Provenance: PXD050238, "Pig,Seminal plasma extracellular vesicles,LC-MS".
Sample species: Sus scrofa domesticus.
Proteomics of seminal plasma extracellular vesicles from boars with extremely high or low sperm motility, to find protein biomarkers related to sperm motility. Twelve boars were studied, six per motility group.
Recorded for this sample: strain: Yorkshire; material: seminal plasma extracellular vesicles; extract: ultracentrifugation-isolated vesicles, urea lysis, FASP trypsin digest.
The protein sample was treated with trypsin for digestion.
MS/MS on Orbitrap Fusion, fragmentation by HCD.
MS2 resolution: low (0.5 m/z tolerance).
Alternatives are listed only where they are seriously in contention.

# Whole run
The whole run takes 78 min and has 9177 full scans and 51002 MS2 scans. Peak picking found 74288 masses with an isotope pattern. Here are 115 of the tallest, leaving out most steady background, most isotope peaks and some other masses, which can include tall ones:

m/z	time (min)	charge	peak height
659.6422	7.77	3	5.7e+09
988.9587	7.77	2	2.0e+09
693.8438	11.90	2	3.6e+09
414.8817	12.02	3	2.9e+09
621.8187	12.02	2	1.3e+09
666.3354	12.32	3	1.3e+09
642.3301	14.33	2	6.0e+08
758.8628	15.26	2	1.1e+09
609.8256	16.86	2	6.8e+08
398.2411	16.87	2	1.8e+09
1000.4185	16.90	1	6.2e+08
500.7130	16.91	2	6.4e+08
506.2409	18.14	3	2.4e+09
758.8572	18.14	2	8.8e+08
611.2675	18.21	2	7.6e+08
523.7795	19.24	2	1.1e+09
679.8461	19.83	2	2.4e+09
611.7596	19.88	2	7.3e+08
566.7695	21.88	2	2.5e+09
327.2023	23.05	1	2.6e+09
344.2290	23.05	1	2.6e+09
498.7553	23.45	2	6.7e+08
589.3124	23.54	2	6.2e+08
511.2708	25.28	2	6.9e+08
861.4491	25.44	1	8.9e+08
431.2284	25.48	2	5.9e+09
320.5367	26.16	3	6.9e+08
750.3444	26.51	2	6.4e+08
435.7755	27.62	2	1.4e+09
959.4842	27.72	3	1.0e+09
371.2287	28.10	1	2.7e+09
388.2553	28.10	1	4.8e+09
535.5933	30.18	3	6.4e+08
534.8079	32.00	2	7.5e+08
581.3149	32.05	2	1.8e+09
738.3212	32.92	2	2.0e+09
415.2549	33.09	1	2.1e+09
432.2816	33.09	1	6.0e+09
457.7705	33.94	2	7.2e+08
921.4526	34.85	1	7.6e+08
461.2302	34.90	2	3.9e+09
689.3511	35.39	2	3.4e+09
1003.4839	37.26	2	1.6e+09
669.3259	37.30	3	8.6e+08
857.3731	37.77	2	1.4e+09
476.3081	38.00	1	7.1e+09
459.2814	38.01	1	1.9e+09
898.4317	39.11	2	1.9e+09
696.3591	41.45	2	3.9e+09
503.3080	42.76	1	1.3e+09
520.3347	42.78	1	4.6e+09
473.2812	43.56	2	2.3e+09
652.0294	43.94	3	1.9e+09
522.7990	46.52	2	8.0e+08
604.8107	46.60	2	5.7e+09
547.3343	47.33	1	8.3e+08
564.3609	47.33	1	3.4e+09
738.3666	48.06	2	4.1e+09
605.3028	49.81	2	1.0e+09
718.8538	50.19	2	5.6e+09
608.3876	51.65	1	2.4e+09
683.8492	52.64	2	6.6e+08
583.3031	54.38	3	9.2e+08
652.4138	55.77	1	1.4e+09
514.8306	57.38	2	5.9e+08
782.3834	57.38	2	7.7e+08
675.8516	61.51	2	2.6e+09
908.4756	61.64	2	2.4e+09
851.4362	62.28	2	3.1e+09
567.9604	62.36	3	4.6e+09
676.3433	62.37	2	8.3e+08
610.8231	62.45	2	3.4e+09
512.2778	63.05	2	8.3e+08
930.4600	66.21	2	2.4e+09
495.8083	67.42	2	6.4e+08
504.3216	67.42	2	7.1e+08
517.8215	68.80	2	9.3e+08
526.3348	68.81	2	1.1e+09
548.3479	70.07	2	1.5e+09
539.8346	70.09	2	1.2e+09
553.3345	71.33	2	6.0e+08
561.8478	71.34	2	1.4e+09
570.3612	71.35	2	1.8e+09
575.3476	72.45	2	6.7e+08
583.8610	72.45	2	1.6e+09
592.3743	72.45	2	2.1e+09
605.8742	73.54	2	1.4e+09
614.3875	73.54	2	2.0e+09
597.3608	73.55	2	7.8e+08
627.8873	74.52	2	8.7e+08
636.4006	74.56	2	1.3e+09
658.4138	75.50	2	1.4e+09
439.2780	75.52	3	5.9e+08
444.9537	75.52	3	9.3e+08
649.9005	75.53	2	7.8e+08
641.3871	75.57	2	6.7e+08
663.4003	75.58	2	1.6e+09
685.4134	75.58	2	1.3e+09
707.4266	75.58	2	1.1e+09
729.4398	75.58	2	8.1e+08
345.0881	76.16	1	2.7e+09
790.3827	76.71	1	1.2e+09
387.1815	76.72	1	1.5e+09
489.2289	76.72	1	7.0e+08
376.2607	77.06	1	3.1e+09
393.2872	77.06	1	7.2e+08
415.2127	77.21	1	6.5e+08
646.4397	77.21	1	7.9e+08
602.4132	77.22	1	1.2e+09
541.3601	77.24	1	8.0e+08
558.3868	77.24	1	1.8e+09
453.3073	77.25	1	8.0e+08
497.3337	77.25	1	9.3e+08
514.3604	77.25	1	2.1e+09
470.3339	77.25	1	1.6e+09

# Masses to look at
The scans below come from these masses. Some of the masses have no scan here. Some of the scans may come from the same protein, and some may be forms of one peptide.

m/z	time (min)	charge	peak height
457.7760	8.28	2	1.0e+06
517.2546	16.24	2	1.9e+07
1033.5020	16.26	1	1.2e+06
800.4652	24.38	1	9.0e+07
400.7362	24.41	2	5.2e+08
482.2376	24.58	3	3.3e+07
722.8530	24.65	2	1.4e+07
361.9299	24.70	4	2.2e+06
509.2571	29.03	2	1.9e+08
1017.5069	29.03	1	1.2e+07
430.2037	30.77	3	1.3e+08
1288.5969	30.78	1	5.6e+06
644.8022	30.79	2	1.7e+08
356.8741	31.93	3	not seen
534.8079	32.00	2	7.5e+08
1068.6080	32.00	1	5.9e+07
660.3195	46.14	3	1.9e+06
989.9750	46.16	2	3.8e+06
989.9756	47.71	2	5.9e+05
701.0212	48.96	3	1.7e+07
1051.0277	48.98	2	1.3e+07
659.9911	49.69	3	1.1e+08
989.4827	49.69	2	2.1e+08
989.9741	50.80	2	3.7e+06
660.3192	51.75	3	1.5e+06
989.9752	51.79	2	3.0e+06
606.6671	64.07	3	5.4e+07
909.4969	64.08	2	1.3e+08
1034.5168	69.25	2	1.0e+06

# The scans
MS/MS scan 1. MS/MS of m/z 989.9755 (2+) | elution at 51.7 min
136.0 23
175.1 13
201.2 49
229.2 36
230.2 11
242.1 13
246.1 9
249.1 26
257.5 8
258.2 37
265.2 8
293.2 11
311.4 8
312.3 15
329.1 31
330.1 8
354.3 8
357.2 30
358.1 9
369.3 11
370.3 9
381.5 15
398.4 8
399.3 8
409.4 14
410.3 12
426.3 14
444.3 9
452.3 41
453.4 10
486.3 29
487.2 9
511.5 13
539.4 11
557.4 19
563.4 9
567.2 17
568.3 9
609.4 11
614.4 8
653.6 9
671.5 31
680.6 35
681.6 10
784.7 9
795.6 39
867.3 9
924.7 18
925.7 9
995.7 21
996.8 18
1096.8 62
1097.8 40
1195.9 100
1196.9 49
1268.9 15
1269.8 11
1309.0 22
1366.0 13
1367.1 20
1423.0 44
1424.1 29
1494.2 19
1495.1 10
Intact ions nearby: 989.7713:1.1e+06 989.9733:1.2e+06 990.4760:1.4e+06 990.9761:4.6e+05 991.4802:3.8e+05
ID: DIQEAGGIVTAEDLN[+0.9840]NYR 90%; else DIQEAGGIVTAEDLNN[+0.9840]YR 5%
Fragment ions (best match):
175.1 y1 +R
452.3 y3 +NY
680.6 y5 +LN[+0.9840]
795.6 y6 +D
924.7 y7 +E
995.7 y8 +A
1096.8 y9 +T
1195.9 y10 +V
1309.0 y11 +I
1366.0 y12 +G
1423.0 y13 +G
1494.2 y14 +A
229.2 b2 +DI
357.2 b3 +Q
486.3 b4 +E
557.4 b5 +A
614.4 b6 +G
671.5 b7 +G
784.7 b8 +I
867.3 y16-18(2+)
539.4 b5-18
653.6 b7-18
201.2 a2
358.1 b3 13C
453.4 y3 13C
487.2 b4 13C
681.6 y5 13C
925.7 y7 13C
1097.8 y9 13C
1196.9 y10 13C
1424.1 y13 13C
1495.1 y14 13C

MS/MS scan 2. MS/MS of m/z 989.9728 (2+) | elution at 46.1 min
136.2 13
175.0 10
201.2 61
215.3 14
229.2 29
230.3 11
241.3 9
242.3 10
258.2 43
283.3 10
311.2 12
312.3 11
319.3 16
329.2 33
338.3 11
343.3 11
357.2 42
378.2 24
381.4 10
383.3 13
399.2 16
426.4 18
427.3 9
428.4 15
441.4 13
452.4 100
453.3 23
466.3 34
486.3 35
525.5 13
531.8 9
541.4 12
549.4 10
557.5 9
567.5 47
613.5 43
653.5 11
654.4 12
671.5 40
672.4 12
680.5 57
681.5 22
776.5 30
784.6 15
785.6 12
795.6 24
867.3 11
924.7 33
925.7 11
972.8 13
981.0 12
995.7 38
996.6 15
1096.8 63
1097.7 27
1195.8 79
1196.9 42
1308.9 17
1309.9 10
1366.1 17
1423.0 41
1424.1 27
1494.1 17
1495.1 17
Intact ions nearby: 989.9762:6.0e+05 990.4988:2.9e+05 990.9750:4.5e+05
The same precursor as scan 1, but 6 min earlier. The peaks in common include that scan's y7, y8, y9, y10, y11, y12, y13 and y14.
ID: DIQEAGGIVTAEDLN[+0.9840]NYR 80%; else DIQEAGGIVTAEDLNN[+0.9840]YR 20%
Fragment ions (best match):
338.3 y2 +YR
452.4 y3 +N
567.5 y4 +N[+0.9840]
680.5 y5 +L
795.6 y6 +D
924.7 y7 +E
995.7 y8 +A
1096.8 y9 +T
1195.8 y10 +V
1308.9 y11 +I
1366.1 y12 +G
1423.0 y13 +G
1494.1 y14 +A
229.2 b2 +DI
357.2 b3 +Q
486.3 b4 +E
557.5 b5 +A
671.5 b7 +GG
784.6 b8 +I
867.3 y16-18(2+)
653.5 b7-18
654.4 b7-17
201.2 a2
329.2 a3
136.2 imm Y
453.3 y3 13C
672.4 b7 13C
681.5 y5 13C
925.7 y7 13C
996.6 y8 13C
1097.7 y9 13C
1196.9 y10 13C
1309.9 y11 13C
1424.1 y13 13C
1495.1 y14 13C

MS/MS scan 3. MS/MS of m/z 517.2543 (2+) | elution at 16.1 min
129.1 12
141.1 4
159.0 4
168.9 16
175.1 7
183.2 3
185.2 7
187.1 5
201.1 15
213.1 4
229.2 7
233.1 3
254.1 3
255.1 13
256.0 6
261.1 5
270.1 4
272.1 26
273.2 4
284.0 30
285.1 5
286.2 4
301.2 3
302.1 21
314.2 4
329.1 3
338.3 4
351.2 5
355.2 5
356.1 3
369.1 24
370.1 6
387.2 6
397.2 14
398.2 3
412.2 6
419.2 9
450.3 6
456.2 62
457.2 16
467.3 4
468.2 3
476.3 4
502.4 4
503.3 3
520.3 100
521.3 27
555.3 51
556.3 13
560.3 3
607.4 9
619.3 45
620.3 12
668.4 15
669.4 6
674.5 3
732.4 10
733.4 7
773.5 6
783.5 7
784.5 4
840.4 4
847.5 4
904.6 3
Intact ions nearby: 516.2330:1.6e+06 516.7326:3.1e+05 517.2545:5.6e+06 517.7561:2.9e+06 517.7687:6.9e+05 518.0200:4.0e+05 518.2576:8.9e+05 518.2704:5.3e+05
ID: EGDLVTM[+15.9949]PR 99%
Fragment ions:
175.1 y1 +R
272.1 y2 +P
419.2 y3 +M[+15.9949]
520.3 y4 +T
619.3 y5 +V
732.4 y6 +L
847.5 y7 +D
187.1 b2 +EG
302.1 b3 +D
254.1 y2-18
255.1 y2-17
168.9 b2-18
284.0 b3-18
397.2 b4-18
159.0 a2
387.2 a4
398.2 b4-18 13C
521.3 y4 13C
620.3 y5 13C

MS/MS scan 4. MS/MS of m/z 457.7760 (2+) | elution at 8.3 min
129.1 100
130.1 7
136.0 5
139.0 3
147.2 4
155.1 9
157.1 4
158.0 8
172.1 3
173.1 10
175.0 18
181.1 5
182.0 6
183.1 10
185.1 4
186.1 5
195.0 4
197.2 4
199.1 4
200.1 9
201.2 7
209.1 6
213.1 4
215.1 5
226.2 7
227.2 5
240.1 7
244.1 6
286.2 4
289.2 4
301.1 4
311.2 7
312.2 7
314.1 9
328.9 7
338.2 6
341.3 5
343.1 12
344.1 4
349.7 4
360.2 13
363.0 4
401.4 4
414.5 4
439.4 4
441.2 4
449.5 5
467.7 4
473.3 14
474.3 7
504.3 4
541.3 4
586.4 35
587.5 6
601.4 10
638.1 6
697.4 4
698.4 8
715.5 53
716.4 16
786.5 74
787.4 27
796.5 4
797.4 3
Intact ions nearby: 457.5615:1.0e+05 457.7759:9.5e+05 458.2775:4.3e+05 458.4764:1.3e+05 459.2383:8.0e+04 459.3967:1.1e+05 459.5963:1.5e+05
ID: KAEIINAR 99%
Fragment ions:
175.0 y1 +R
360.2 y3 +NA
473.3 y4 +I
586.4 y5 +I
715.5 y6 +E
786.5 y7 +A
200.1 b2 +KA
157.1 y1-18
158.0 y1-17
343.1 y3-17
697.4 y6-18
698.4 y6-17
183.1 b2-17
311.2 b3-18
172.1 a2
587.5 y5 13C
716.4 y6 13C
787.4 y7 13C

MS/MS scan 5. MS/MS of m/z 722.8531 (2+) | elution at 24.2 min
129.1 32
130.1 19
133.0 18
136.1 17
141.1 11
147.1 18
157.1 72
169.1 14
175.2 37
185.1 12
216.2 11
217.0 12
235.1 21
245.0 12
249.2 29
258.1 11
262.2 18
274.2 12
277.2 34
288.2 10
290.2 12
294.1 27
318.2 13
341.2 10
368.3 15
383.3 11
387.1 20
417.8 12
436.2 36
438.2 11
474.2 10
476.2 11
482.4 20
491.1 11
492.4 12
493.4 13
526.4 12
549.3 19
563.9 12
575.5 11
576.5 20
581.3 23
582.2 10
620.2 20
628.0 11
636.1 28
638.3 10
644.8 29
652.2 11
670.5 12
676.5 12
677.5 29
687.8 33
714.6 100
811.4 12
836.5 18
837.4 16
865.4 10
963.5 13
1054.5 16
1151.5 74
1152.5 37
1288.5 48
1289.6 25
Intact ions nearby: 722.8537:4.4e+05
ID: RHPALC[+57.0215]EVFC[+57.0215]R 99%
Fragment ions:
175.2 y1 +R
482.4 y3 +FC[+57.0215]
581.3 y4 +V
492.4 y7(2+) +LC[+57.0215]E
1054.5 y8 +A
1151.5 y9 +P
576.5 y9(2+)
1288.5 y10 +H
644.8 y10(2+)
294.1 b2 +RH
575.5 b5 +PAL
963.5 b8 +C[+57.0215]EV
157.1 y1-18
318.2 y2-17
277.2 b2-17
129.1 a1
582.2 y4 13C
1152.5 y9 13C
1289.6 y10 13C

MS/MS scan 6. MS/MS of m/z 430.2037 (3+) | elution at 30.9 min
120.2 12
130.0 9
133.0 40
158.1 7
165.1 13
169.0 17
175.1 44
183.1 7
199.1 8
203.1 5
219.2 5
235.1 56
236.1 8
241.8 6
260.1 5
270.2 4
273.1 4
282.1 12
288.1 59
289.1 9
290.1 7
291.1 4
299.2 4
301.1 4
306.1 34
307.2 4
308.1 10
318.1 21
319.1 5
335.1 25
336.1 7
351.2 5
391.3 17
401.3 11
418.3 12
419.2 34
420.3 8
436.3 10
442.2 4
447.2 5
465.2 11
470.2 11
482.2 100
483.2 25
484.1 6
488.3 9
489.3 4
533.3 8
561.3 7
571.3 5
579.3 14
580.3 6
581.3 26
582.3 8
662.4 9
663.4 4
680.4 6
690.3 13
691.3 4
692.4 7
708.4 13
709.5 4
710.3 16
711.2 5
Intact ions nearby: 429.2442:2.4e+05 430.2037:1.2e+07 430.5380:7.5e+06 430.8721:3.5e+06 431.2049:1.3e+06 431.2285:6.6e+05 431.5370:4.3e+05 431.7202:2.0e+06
Compared with scan 5, this peptide measures about 156.10 Da lighter. The peaks in common include scan 5's y1, y3 and y4. Moved by the same mass: that scan's b5 to 419.2 (b4 here).
ID: HPALC[+57.0215]EVFC[+57.0215]R 99%
Fragment ions:
175.1 y1 +R
335.1 y2 +C[+57.0215]
482.2 y3 +F
581.3 y4 +V
710.3 y5 +E
235.1 b2 +HP
306.1 b3 +A
419.2 b4 +L
579.3 b5 +C[+57.0215]
708.4 b6 +E
158.1 y1-17
318.1 y2-17
288.1 b3-18
401.3 b4-18
561.3 b5-18
690.3 b6-18
420.3 b4 13C
483.2 y3 13C
580.3 b5 13C
582.3 y4 13C
691.3 b6-18 13C
709.5 b6 13C
711.2 y5 13C

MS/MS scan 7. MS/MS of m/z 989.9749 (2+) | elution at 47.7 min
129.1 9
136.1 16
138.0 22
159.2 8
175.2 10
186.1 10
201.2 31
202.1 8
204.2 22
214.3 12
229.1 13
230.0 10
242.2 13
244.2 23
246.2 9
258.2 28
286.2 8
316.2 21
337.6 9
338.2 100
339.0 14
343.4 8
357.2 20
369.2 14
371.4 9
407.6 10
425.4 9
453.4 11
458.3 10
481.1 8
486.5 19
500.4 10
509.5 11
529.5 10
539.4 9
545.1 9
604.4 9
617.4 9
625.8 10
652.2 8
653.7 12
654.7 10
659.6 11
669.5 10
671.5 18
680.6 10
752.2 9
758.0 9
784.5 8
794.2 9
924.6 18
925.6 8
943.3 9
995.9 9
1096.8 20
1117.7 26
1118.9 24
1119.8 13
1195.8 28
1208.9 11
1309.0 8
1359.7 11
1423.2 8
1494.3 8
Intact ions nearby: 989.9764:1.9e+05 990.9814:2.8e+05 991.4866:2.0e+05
The same precursor as scan 1, but 4 min earlier. A modification may sit on another residue here, which would move the fragments between the two sites. Shared peaks include that scan's b7, b8, y1, y5, y7, y9, y10 and y11.
ID: DIQEAGGIVTAEDLNN[+0.9840]YR 98%
Fragment ions:
175.2 y1 +R
338.2 y2 +Y
453.4 y3 +N[+0.9840]
680.6 y5 +LN
924.6 y7 +ED
1096.8 y9 +TA
1195.8 y10 +V
1309.0 y11 +I
229.1 b2 +DI
357.2 b3 +Q
486.5 b4 +E
671.5 b7 +AGG
784.5 b8 +I
539.4 b5-18
201.2 a2
458.3 a4
529.5 a5
136.1 imm Y
925.6 y7 13C

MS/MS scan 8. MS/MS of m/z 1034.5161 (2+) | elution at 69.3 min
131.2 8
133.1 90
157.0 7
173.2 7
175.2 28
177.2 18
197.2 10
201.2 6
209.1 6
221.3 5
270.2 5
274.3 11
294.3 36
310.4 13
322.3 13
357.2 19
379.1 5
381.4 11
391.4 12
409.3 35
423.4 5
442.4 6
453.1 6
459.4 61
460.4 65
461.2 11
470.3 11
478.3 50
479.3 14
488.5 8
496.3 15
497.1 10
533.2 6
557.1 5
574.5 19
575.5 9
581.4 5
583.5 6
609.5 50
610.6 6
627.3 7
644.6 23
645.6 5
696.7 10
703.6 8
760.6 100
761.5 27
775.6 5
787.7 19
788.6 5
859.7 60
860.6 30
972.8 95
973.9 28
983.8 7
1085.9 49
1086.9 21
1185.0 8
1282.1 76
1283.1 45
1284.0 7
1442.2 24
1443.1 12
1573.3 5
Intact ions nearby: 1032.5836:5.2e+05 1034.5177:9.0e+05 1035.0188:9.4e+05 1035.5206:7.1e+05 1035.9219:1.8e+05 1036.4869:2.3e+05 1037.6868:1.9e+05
ID: [-17.0265]-QPLSSMC[+57.0215]PVIIVGEDGQVR 99%
Fragment ions:
175.2 y1 +R
274.3 y2 +V
459.4 y4 +GQ
574.5 y5 +D
703.6 y6 +E
760.6 y7 +G
859.7 y8 +V
972.8 y9 +I
1085.9 y10 +I
1185.0 y11 +V
1282.1 y12 +P
1442.2 y13 +C[+57.0215]
209.1 b2 +[-17.0265]-QP
322.3 b3 +L
409.3 b4 +S
496.3 b5 +S
627.3 b6 +M
787.7 b7 +C[+57.0215]
983.8 b9 +PV
442.4 y4-17
391.4 b4-18
609.5 b6-18
294.3 a3
381.4 a4
575.5 y5 13C
761.5 y7 13C
788.6 b7 13C
860.6 y8 13C
973.9 y9 13C
1086.9 y10 13C
1283.1 y12 13C
1443.1 y13 13C

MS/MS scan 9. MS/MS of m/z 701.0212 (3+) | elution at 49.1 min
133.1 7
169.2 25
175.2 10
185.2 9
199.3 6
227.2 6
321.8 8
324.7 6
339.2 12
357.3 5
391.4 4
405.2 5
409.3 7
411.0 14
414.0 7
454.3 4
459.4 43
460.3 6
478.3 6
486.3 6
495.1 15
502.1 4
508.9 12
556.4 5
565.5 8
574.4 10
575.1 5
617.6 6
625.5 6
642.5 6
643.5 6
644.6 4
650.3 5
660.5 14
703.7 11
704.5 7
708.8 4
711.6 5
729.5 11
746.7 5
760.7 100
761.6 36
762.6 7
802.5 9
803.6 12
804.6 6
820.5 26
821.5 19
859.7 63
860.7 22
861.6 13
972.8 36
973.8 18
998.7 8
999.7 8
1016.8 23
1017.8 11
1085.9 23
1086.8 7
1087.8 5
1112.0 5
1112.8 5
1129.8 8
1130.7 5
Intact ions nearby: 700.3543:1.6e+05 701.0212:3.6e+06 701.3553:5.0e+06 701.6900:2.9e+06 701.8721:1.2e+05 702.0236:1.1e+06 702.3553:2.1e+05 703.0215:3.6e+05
Relative to scan 8, the neutral mass is about 33.02 Da heavier. Shared peaks include that scan's y1, y4, y5, y6, y7, y8, y9 and y10. Moved by the same mass: scan 8's b6 to 660.5, b7 to 820.5, b9 to 1016.8.
ID: QPLSSM[+15.9949]C[+57.0215]PVIIVGEDGQVR 99%
Fragment ions:
175.2 y1 +R
459.4 y4 +GQV
574.4 y5 +D
703.7 y6 +E
760.7 y7 +G
859.7 y8 +V
972.8 y9 +I
1085.9 y10 +I
339.2 b3 +QPL
660.5 b6 +SSM[+15.9949]
820.5 b7 +C[+57.0215]
411.0 b7(2+)
1016.8 b9 +PV
508.9 b9(2+)
1129.8 b10 +I
565.5 b10(2+)
409.3 b4-17
642.5 b6-18
643.5 b6-17
802.5 b7-18
803.6 b7-17
998.7 b9-18
460.3 y4 13C
761.6 y7 13C
804.6 b7-17 13C
860.7 y8 13C
973.8 y9 13C
1017.8 b9 13C
1086.8 y10 13C
1130.7 b10 13C

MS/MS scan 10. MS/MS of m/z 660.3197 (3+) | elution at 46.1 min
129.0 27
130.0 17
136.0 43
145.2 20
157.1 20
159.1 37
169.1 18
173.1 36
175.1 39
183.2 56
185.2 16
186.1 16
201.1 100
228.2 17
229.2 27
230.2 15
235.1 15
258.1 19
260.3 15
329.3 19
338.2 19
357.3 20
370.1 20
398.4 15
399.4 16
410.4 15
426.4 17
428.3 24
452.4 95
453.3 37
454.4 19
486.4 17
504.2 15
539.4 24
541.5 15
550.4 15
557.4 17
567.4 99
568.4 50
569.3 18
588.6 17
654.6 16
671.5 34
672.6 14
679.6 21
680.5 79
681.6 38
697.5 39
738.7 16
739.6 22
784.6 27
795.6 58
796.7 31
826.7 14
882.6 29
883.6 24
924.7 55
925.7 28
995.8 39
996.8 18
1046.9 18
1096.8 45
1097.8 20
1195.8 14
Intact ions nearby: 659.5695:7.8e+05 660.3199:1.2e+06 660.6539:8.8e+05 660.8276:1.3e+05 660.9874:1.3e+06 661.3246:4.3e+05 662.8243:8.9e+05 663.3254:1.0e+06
Same neutral mass as scan 1, at another charge, but 6 min earlier. A modification may sit on another residue here, which would move the fragments between the two sites. Recurring here: scan 1's b8, y1, y5, y6, y7, y8, y9 and y10.
ID: DIQEAGGIVTAEDLNN[+0.9840]YR 50%; else DIQEAGGIVTAEDLN[+0.9840]NYR 50%
Fragment ions (best match):
175.1 y1 +R
338.2 y2 +Y
567.4 y4 +NN[+0.9840]
680.5 y5 +L
795.6 y6 +D
398.4 y6(2+)
924.7 y7 +E
995.8 y8 +A
1096.8 y9 +T
1195.8 y10 +V
229.2 b2 +DI
357.3 b3 +Q
486.4 b4 +E
557.4 b5 +A
671.5 b7 +GG
784.6 b8 +I
550.4 y4-17
738.7 y14-18(2+)
539.4 b5-18
201.1 a2
329.3 a3
136.0 imm Y
568.4 y4 13C
672.6 b7 13C
681.6 y5 13C
796.7 y6 13C
925.7 y7 13C
996.8 y8 13C
1097.8 y9 13C

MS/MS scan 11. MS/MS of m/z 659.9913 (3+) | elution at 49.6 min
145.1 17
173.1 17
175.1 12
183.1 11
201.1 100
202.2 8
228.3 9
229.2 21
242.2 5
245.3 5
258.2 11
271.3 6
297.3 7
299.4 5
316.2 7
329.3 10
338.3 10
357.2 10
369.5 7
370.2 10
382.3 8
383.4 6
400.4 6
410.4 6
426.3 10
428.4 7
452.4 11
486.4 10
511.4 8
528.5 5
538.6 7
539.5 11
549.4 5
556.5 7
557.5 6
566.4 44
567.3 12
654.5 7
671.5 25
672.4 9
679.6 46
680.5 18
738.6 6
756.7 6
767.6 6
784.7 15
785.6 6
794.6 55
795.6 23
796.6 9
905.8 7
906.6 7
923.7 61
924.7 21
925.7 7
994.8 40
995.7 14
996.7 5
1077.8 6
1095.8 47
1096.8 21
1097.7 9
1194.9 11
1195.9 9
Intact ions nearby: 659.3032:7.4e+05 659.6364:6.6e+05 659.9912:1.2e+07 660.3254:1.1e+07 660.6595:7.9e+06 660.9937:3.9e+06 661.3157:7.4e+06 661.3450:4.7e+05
Compared with scan 7, the neutral mass is about 0.98 Da lighter. Shared peaks include scan 7's b2, b3, b4, b7, b8, y1 and y2.
ID: DIQEAGGIVTAEDLNNYR 99%
Fragment ions:
175.1 y1 +R
338.3 y2 +Y
452.4 y3 +N
566.4 y4 +N
679.6 y5 +L
794.6 y6 +D
923.7 y7 +E
994.8 y8 +A
1095.8 y9 +T
1194.9 y10 +V
229.2 b2 +DI
357.2 b3 +Q
486.4 b4 +E
671.5 b7 +AGG
784.7 b8 +I
528.5 b11(2+) +VTA
549.4 y4-17
905.8 y7-18
906.6 y7-17
767.6 b8-17
201.1 a2
329.3 a3
756.7 a8
539.5 b5-18 or y9-18(2+)
567.3 y4 13C
672.4 b7 13C
680.5 y5 13C
785.6 b8 13C
795.6 y6 13C
924.7 y7 13C
995.7 y8 13C
1096.8 y9 13C
1195.9 y10 13C

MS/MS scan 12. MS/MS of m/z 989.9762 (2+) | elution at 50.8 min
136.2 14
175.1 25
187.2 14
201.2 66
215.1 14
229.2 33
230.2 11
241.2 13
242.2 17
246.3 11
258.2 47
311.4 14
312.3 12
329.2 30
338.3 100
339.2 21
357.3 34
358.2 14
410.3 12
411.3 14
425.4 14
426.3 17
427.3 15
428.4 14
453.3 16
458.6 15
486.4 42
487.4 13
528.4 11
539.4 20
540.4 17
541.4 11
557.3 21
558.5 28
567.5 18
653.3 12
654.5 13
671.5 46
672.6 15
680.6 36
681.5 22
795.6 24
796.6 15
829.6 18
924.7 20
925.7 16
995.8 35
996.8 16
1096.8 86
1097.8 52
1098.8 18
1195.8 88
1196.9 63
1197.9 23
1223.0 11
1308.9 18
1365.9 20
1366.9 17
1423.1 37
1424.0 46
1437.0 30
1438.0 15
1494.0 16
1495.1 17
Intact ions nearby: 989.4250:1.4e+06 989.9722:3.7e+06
The same precursor as scan 1. A modification may sit on another residue here, which would move the fragments between the two sites. The peaks in common include that scan's y7, y8, y9, y10, y11, y12, y13 and y14.
ID: DIQEAGGIVTAEDLNN[+0.9840]YR 95%
Fragment ions:
175.1 y1 +R
338.3 y2 +Y
453.3 y3 +N[+0.9840]
567.5 y4 +N
680.6 y5 +L
795.6 y6 +D
924.7 y7 +E
995.8 y8 +A
1096.8 y9 +T
1195.8 y10 +V
1308.9 y11 +I
1365.9 y12 +G
1423.1 y13 +G
1494.0 y14 +A
229.2 b2 +DI
357.3 b3 +Q
486.4 b4 +E
557.3 b5 +A
671.5 b7 +GG
539.4 b5-18
654.5 b7-17
201.2 a2
329.2 a3
136.2 imm Y
487.4 b4 13C
672.6 b7 13C
796.6 y6 13C
996.8 y8 13C
1097.8 y9 13C
1196.9 y10 13C
1366.9 y12 13C
1495.1 y14 13C

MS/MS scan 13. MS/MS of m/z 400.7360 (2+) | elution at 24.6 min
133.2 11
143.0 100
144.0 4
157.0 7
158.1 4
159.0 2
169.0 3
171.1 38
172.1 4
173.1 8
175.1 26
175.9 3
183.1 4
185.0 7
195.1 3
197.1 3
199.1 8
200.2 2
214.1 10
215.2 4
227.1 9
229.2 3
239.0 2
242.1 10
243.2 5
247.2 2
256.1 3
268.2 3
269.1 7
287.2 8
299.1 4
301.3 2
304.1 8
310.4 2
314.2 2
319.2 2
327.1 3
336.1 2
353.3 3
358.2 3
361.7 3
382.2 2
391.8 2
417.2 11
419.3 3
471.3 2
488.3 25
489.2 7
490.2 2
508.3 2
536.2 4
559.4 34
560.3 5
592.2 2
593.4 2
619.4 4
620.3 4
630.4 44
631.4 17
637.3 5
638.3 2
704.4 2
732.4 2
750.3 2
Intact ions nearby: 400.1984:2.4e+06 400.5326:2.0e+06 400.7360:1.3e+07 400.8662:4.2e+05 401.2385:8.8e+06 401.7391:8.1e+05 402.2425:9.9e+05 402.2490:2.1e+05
ID: GLAAALER 99%
Fragment ions:
175.1 y1 +R
304.1 y2 +E
417.2 y3 +L
488.3 y4 +A
559.4 y5 +A
630.4 y6 +A
171.1 b2 +GL
242.1 b3 +A
287.2 y2-17
143.0 a2
214.1 a3
489.2 y4 13C
560.3 y5 13C
631.4 y6 13C

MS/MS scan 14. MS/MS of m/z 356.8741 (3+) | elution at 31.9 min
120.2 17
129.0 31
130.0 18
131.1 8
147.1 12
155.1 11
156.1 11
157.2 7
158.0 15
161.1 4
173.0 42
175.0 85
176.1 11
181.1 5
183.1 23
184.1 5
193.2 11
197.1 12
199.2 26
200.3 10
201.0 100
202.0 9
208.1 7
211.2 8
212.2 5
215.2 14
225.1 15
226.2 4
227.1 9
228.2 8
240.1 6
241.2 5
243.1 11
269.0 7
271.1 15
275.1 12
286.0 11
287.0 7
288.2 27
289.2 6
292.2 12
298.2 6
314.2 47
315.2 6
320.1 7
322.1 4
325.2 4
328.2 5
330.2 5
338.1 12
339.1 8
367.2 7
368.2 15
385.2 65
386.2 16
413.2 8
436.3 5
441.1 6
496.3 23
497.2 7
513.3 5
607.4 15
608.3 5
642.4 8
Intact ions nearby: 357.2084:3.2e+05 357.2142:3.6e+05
ID: AELIEQPLR 99%
Fragment ions:
175.0 y1 +R
288.2 y2 +L
385.2 y3 +P
193.2 y3(2+)
513.3 y4 +Q
642.4 y5 +E
201.0 b2 +AE
314.2 b3 +L
158.0 y1-17
271.1 y2-17
367.2 y3-18
368.2 y3-17
496.3 y4-17
183.1 b2-18
173.0 a2
286.0 a3
386.2 y3 13C
497.2 y4-17 13C

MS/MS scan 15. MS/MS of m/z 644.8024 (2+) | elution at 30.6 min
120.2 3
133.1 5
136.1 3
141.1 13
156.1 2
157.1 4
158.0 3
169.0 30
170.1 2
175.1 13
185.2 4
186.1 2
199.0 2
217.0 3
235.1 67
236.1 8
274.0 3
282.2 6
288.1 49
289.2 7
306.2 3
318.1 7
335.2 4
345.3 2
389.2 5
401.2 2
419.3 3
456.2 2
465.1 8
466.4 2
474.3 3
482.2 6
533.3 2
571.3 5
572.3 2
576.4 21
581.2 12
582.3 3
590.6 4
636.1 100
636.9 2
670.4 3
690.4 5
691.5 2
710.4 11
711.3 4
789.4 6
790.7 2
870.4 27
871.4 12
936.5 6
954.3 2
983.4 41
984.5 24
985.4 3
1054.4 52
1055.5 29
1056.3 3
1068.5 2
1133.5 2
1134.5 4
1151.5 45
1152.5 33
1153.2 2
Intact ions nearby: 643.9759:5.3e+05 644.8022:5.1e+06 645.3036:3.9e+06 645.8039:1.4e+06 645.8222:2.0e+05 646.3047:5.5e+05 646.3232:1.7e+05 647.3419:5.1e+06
The same neutral mass as scan 6, at another charge and at about the same time. Recurring here: scan 6's b2, b3, b4, y1, y2, y3, y4 and y5.
ID: HPALC[+57.0215]EVFC[+57.0215]R 99%
Fragment ions:
175.1 y1 +R
335.2 y2 +C[+57.0215]
482.2 y3 +F
581.2 y4 +V
710.4 y5 +E
870.4 y6 +C[+57.0215]
983.4 y7 +L
1054.4 y8 +A
1151.5 y9 +P
576.4 y9(2+)
235.1 b2 +HP
306.2 b3 +A
419.3 b4 +L
157.1 y1-18
318.1 y2-17
465.1 y3-17
1133.5 y9-18
1134.5 y9-17
217.0 b2-18
288.1 b3-18
401.2 b4-18
690.4 b6-18
789.4 b7-18
936.5 b8-18
636.1 parent-18(2+)
120.2 imm F
582.3 y4 13C
691.5 b6-18 13C
711.3 y5 13C
871.4 y6 13C
984.5 y7 13C
1055.5 y8 13C
1152.5 y9 13C

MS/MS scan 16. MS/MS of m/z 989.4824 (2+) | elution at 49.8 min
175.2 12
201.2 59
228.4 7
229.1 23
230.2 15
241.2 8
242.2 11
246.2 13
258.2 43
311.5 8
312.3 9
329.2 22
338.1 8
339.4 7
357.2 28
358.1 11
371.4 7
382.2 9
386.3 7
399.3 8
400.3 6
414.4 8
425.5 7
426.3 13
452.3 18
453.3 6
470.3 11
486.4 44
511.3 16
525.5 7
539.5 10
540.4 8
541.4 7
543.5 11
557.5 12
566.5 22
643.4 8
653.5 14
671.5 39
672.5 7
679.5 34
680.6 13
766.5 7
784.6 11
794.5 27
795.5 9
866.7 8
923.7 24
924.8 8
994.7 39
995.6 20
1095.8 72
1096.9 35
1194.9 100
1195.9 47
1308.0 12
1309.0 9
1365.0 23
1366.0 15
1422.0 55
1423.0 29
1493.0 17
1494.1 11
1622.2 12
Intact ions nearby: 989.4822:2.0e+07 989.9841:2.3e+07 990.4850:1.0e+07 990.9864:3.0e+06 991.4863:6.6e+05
The same neutral mass as scan 11, at another charge and at about the same time. Recurring here: scan 11's y3, y4, y5, y6, y7, y8, y9 and y10.
ID: DIQEAGGIVTAEDLNNYR 99%
Fragment ions:
175.2 y1 +R
452.3 y3 +NY
566.5 y4 +N
679.5 y5 +L
794.5 y6 +D
923.7 y7 +E
994.7 y8 +A
1095.8 y9 +T
1194.9 y10 +V
1308.0 y11 +I
1365.0 y12 +G
1422.0 y13 +G
1493.0 y14 +A
1622.2 y15 +E
229.1 b2 +DI
357.2 b3 +Q
486.4 b4 +E
557.5 b5 +A
671.5 b7 +GG
784.6 b8 +I
339.4 b3-18
539.5 b5-18
653.5 b7-18
766.5 b8-18
201.2 a2
329.2 a3
643.4 a7
866.7 b9-17 or y16-18(2+)
453.3 y3 13C
672.5 b7 13C
680.6 y5 13C
795.5 y6 13C
924.8 y7 13C
995.6 y8 13C
1096.9 y9 13C
1195.9 y10 13C
1309.0 y11 13C
1366.0 y12 13C
1423.0 y13 13C
1494.1 y14 13C

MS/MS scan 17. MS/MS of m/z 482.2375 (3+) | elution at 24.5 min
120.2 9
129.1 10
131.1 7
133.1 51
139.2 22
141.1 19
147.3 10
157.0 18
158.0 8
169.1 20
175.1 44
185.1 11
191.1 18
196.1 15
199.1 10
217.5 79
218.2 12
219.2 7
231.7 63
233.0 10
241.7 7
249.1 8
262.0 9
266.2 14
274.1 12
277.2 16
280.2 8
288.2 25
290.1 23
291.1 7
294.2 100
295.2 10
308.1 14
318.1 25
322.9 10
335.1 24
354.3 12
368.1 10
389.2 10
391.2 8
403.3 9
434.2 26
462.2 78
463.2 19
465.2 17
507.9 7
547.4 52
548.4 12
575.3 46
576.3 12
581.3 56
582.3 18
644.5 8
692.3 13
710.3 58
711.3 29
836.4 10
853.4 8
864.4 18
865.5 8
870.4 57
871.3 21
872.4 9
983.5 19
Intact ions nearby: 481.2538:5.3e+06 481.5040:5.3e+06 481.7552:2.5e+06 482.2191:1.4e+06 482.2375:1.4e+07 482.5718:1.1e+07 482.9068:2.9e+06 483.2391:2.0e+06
The same neutral mass as scan 5, in a different charge state and at about the same time. Recurring here: scan 5's b2, b5, y1 and y4.
ID: RHPALC[+57.0215]EVFC[+57.0215]R 99%
Fragment ions:
175.1 y1 +R
335.1 y2 +C[+57.0215]
241.7 y3(2+) +F
581.3 y4 +V
710.3 y5 +E
870.4 y6 +C[+57.0215]
983.5 y7 +L
294.2 b2 +RH
391.2 b3 +P
196.1 b3(2+)
462.2 b4 +A
231.7 b4(2+)
575.3 b5 +L
288.2 b5(2+)
368.1 b6(2+) +C[+57.0215]
864.4 b7 +E
692.3 y5-18
277.2 b2-17
129.1 a1
266.2 a2
434.2 a4
463.2 b4 13C
582.3 y4 13C
711.3 y5 13C
865.5 b7 13C
871.3 y6 13C

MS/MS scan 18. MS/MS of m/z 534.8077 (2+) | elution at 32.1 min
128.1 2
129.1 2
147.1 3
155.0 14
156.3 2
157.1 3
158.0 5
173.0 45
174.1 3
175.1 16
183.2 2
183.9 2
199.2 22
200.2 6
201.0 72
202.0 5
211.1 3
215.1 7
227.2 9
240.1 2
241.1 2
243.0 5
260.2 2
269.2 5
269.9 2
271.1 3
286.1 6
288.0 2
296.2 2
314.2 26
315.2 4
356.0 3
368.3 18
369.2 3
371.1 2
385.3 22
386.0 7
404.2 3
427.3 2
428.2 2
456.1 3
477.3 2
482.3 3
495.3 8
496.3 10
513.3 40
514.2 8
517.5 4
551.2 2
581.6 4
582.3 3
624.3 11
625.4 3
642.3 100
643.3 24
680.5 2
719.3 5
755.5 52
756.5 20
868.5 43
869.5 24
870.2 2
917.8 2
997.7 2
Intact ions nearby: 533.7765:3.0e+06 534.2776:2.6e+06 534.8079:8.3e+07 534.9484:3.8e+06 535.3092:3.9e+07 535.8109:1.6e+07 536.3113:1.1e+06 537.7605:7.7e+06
The same neutral mass as scan 14, in a different charge state and at about the same time. The peaks in common include scan 14's b2, b3, y1, y3, y4 and y5.
ID: AELIEQPLR 99%
Fragment ions:
175.1 y1 +R
385.3 y3 +PL
513.3 y4 +Q
642.3 y5 +E
755.5 y6 +I
868.5 y7 +L
201.0 b2 +AE
314.2 b3 +L
427.3 b4 +I
157.1 y1-18
158.0 y1-17
271.1 y2-17
368.3 y3-17
495.3 y4-18
496.3 y4-17
624.3 y5-18
296.2 b3-18
173.0 a2
286.1 a3
369.2 y3-17 13C
514.2 y4 13C
643.3 y5 13C
756.5 y6 13C
869.5 y7 13C

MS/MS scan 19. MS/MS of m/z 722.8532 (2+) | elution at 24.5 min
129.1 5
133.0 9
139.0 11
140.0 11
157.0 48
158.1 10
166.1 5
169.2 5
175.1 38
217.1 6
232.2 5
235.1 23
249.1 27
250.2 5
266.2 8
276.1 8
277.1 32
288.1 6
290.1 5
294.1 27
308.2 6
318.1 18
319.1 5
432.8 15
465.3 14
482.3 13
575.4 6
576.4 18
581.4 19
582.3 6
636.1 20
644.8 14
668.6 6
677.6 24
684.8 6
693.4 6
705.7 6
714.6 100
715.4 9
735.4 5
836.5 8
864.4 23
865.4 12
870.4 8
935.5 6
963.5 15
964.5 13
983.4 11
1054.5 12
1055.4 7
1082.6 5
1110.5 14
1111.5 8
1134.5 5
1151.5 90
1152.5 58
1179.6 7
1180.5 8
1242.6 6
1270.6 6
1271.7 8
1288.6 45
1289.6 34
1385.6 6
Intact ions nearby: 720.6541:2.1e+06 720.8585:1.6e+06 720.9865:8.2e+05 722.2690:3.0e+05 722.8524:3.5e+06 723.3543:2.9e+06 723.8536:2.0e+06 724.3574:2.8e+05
Same precursor as scan 5 and at about the same time. Recurring here: that scan's b8, y1, y4, y8, y9, y9(2+), y10 and y10(2+).
ID: RHPALC[+57.0215]EVFC[+57.0215]R 99%
Fragment ions:
175.1 y1 +R
581.4 y4 +VFC[+57.0215]
870.4 y6 +C[+57.0215]E
983.4 y7 +L
1054.5 y8 +A
1151.5 y9 +P
576.4 y9(2+)
1288.6 y10 +H
644.8 y10(2+)
294.1 b2 +RH
575.4 b5 +PAL
735.4 b6 +C[+57.0215]
864.4 b7 +E
432.8 b7(2+)
963.5 b8 +V
1110.5 b9 +F
157.0 y1-18
318.1 y2-17
693.4 y5-17
1134.5 y9-17
276.1 b2-18
277.1 b2-17
129.1 a1
266.2 a2
836.5 a7
935.5 a8
1082.6 a9
1242.6 a10
482.3 y3 or b8(2+)
582.3 y4 13C
865.4 b7 13C
1055.4 y8 13C
1111.5 b9 13C
1152.5 y9 13C
1289.6 y10 13C

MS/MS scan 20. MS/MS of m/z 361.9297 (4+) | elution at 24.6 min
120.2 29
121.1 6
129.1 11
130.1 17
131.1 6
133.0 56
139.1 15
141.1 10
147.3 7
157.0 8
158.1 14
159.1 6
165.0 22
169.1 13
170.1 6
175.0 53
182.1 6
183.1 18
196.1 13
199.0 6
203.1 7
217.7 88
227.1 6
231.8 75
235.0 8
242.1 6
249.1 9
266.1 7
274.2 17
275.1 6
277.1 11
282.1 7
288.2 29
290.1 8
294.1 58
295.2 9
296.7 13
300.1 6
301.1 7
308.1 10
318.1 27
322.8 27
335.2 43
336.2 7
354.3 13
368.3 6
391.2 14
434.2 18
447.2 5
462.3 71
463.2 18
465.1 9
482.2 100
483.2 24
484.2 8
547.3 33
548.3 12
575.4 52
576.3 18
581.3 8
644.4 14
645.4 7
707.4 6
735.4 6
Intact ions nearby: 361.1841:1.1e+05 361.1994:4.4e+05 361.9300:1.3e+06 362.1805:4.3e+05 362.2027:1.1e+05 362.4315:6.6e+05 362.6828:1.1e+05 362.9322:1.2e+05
The same neutral mass as scan 17, at another charge and at about the same time. The peaks in common include that scan's b4, b4(2+), b5, b5(2+), b6(2+), y1, y2 and y4.
ID: RHPALC[+57.0215]EVFC[+57.0215]R 99%
Fragment ions:
175.0 y1 +R
335.2 y2 +C[+57.0215]
482.2 y3 +F
581.3 y4 +V
294.1 b2 +RH
391.2 b3 +P
196.1 b3(2+)
462.3 b4 +A
231.8 b4(2+)
575.4 b5 +L
288.2 b5(2+)
735.4 b6 +C[+57.0215]
368.3 b6(2+)
158.1 y1-17
318.1 y2-17
277.1 b2-17
129.1 a1
266.1 a2
434.2 a4
120.2 imm F
463.2 b4 13C
483.2 y3 13C

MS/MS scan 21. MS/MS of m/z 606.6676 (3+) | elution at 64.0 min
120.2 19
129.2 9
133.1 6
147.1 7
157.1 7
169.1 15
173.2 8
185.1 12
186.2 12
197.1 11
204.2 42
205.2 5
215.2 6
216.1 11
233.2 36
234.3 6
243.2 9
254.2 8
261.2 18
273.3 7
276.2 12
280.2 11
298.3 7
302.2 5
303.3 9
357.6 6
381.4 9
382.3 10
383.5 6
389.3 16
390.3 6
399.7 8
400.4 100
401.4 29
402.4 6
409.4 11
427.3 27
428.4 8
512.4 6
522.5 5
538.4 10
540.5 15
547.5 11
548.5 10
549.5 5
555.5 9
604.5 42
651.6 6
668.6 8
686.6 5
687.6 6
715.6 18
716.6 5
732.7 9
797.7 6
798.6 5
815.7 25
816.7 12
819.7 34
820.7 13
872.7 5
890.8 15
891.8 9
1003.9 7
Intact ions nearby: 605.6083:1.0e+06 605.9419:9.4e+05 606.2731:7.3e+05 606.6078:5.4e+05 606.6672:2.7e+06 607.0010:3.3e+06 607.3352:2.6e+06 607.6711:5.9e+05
ID: LFQPSIELASQGFPVGK 99%
Fragment ions:
147.1 y1 +K
204.2 y2 +G
303.3 y3 +V
400.4 y4 +P
547.5 y5 +F
604.5 y6 +G
732.7 y7 +Q
819.7 y8 +S
890.8 y9 +A
1003.9 y10 +L
715.6 y14(2+)
261.2 b2 +LF
389.3 b3 +Q
686.6 b6 +PSI
815.7 b7 +E
129.2 y1-18
382.3 y4-18
555.5 b5-18
668.6 b6-18
797.7 b7-18
233.2 a2
120.2 imm F
401.4 y4 13C
816.7 b7 13C
820.7 y8 13C
891.8 y9 13C

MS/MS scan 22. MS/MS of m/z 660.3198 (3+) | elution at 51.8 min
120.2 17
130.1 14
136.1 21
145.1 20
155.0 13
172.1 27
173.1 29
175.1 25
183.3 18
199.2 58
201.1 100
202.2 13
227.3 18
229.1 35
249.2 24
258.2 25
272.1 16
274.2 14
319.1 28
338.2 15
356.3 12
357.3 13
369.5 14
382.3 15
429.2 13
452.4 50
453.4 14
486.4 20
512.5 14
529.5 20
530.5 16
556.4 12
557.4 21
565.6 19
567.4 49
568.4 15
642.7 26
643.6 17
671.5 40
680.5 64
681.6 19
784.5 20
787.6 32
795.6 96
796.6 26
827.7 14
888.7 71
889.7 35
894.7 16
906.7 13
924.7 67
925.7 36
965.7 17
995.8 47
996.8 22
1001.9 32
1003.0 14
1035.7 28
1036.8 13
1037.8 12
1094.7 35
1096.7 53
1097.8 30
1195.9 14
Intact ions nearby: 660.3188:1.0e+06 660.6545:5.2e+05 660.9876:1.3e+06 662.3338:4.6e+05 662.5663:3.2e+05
Same neutral mass as scan 12, in a different charge state. A modification may sit on another residue here, which would move the fragments between the two sites. Recurring here: that scan's y2, y4, y5, y6, y7, y8, y9 and y10.
ID: DIQEAGGIVTAEDLN[+0.9840]NYR 65%; else DIQEAGGIVTAEDLNN[+0.9840]YR 30%
Fragment ions (best match):
175.1 y1 +R
338.2 y2 +Y
452.4 y3 +N
567.4 y4 +N[+0.9840]
680.5 y5 +L
795.6 y6 +D
924.7 y7 +E
995.8 y8 +A
1096.7 y9 +T
1195.9 y10 +V
229.1 b2 +DI
357.3 b3 +Q
486.4 b4 +E
557.4 b5 +A
671.5 b7 +GG
784.5 b8 +I
201.1 a2
136.1 imm Y
453.4 y3 13C
568.4 y4 13C
681.6 y5 13C
796.6 y6 13C
925.7 y7 13C
996.8 y8 13C
1097.8 y9 13C

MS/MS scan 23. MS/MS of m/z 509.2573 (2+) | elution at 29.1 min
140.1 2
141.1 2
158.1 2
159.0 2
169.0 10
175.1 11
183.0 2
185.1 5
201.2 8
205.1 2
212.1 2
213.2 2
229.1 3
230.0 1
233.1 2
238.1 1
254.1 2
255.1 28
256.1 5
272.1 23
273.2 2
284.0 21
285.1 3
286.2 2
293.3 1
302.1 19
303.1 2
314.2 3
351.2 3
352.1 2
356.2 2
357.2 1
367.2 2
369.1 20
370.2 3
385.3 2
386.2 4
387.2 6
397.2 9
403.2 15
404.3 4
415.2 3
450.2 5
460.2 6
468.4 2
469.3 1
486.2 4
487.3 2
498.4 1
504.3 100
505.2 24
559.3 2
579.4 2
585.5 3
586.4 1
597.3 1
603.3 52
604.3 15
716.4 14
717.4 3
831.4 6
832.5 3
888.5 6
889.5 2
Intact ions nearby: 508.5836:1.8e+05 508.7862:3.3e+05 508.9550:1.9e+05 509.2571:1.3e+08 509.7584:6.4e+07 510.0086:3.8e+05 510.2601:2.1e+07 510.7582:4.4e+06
Against scan 3, this peptide measures about 15.99 Da lighter. The peaks in common include scan 3's b3, y1 and y2. Moved by the same mass: scan 3's y3 to 403.2, y4 to 504.3, y5 to 603.3, y6 to 716.4, y7 to 831.4.
ID: EGDLVTMPR 99%
Fragment ions:
175.1 y1 +R
272.1 y2 +P
403.2 y3 +M
504.3 y4 +T
603.3 y5 +V
716.4 y6 +L
831.4 y7 +D
888.5 y8 +G
302.1 b3 +EGD
415.2 b4 +L
158.1 y1-17
255.1 y2-17
385.3 y3-18
386.2 y3-17
169.0 b2-18
284.0 b3-18
397.2 b4-18
597.3 b6-18
387.2 a4
404.3 y3 13C
505.2 y4 13C
604.3 y5 13C
717.4 y6 13C
832.5 y7 13C
889.5 y8 13C

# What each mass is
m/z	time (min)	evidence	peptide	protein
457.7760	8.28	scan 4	KAEIINAR	GGT1
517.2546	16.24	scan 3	EGDLVTM[+15.9949]PR	GGT1
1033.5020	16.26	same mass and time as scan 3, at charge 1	EGDLVTM[+15.9949]PR	GGT1
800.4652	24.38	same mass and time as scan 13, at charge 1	GLAAALER	GGT1
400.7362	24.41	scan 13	GLAAALER	GGT1
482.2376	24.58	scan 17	RHPALC[+57.0215]EVFC[+57.0215]R	GGT1
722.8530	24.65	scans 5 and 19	RHPALC[+57.0215]EVFC[+57.0215]R	GGT1
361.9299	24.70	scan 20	RHPALC[+57.0215]EVFC[+57.0215]R	GGT1
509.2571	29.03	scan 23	EGDLVTMPR	GGT1
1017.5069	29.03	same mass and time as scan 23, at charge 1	EGDLVTMPR	GGT1
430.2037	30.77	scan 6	HPALC[+57.0215]EVFC[+57.0215]R	GGT1
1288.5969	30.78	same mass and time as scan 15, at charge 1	HPALC[+57.0215]EVFC[+57.0215]R	GGT1
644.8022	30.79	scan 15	HPALC[+57.0215]EVFC[+57.0215]R	GGT1
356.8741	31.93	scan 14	AELIEQPLR	GGT1
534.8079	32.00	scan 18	AELIEQPLR	GGT1
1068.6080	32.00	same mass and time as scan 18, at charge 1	AELIEQPLR	GGT1
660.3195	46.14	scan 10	DIQEAGGIVTAEDLNN[+0.9840]YR (site uncertain)	GGT1
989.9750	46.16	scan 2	DIQEAGGIVTAEDLN[+0.9840]NYR (site uncertain)	GGT1
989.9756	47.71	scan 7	DIQEAGGIVTAEDLNN[+0.9840]YR	GGT1
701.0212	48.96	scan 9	QPLSSM[+15.9949]C[+57.0215]PVIIVGEDGQVR	GGT1
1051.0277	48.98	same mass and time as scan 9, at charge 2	QPLSSM[+15.9949]C[+57.0215]PVIIVGEDGQVR	GGT1
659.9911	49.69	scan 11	DIQEAGGIVTAEDLNNYR	GGT1
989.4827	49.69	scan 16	DIQEAGGIVTAEDLNNYR	GGT1
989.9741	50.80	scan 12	DIQEAGGIVTAEDLNN[+0.9840]YR	GGT1
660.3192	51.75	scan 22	DIQEAGGIVTAEDLN[+0.9840]NYR (site uncertain)	GGT1
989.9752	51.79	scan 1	DIQEAGGIVTAEDLN[+0.9840]NYR (site uncertain)	GGT1
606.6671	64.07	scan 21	LFQPSIELASQGFPVGK	GGT1
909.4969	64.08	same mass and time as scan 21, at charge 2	LFQPSIELASQGFPVGK	GGT1
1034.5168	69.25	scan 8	[-17.0265]-QPLSSMC[+57.0215]PVIIVGEDGQVR	GGT1

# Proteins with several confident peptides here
- Scans 1, 2, 3, 4, 5, 6, 7, 8, 9, 10, 11, 12, 13, 14, 15, 16, 17, 18, 19, 20, 21, 22 and 23: 9 peptides of Glutathione hydrolase 1 proenzyme (GGT1, P20735). These scans cover residues 99-106, 155-179, 186-196, 203-211, 239-265 and 447-465 of its 568 residues.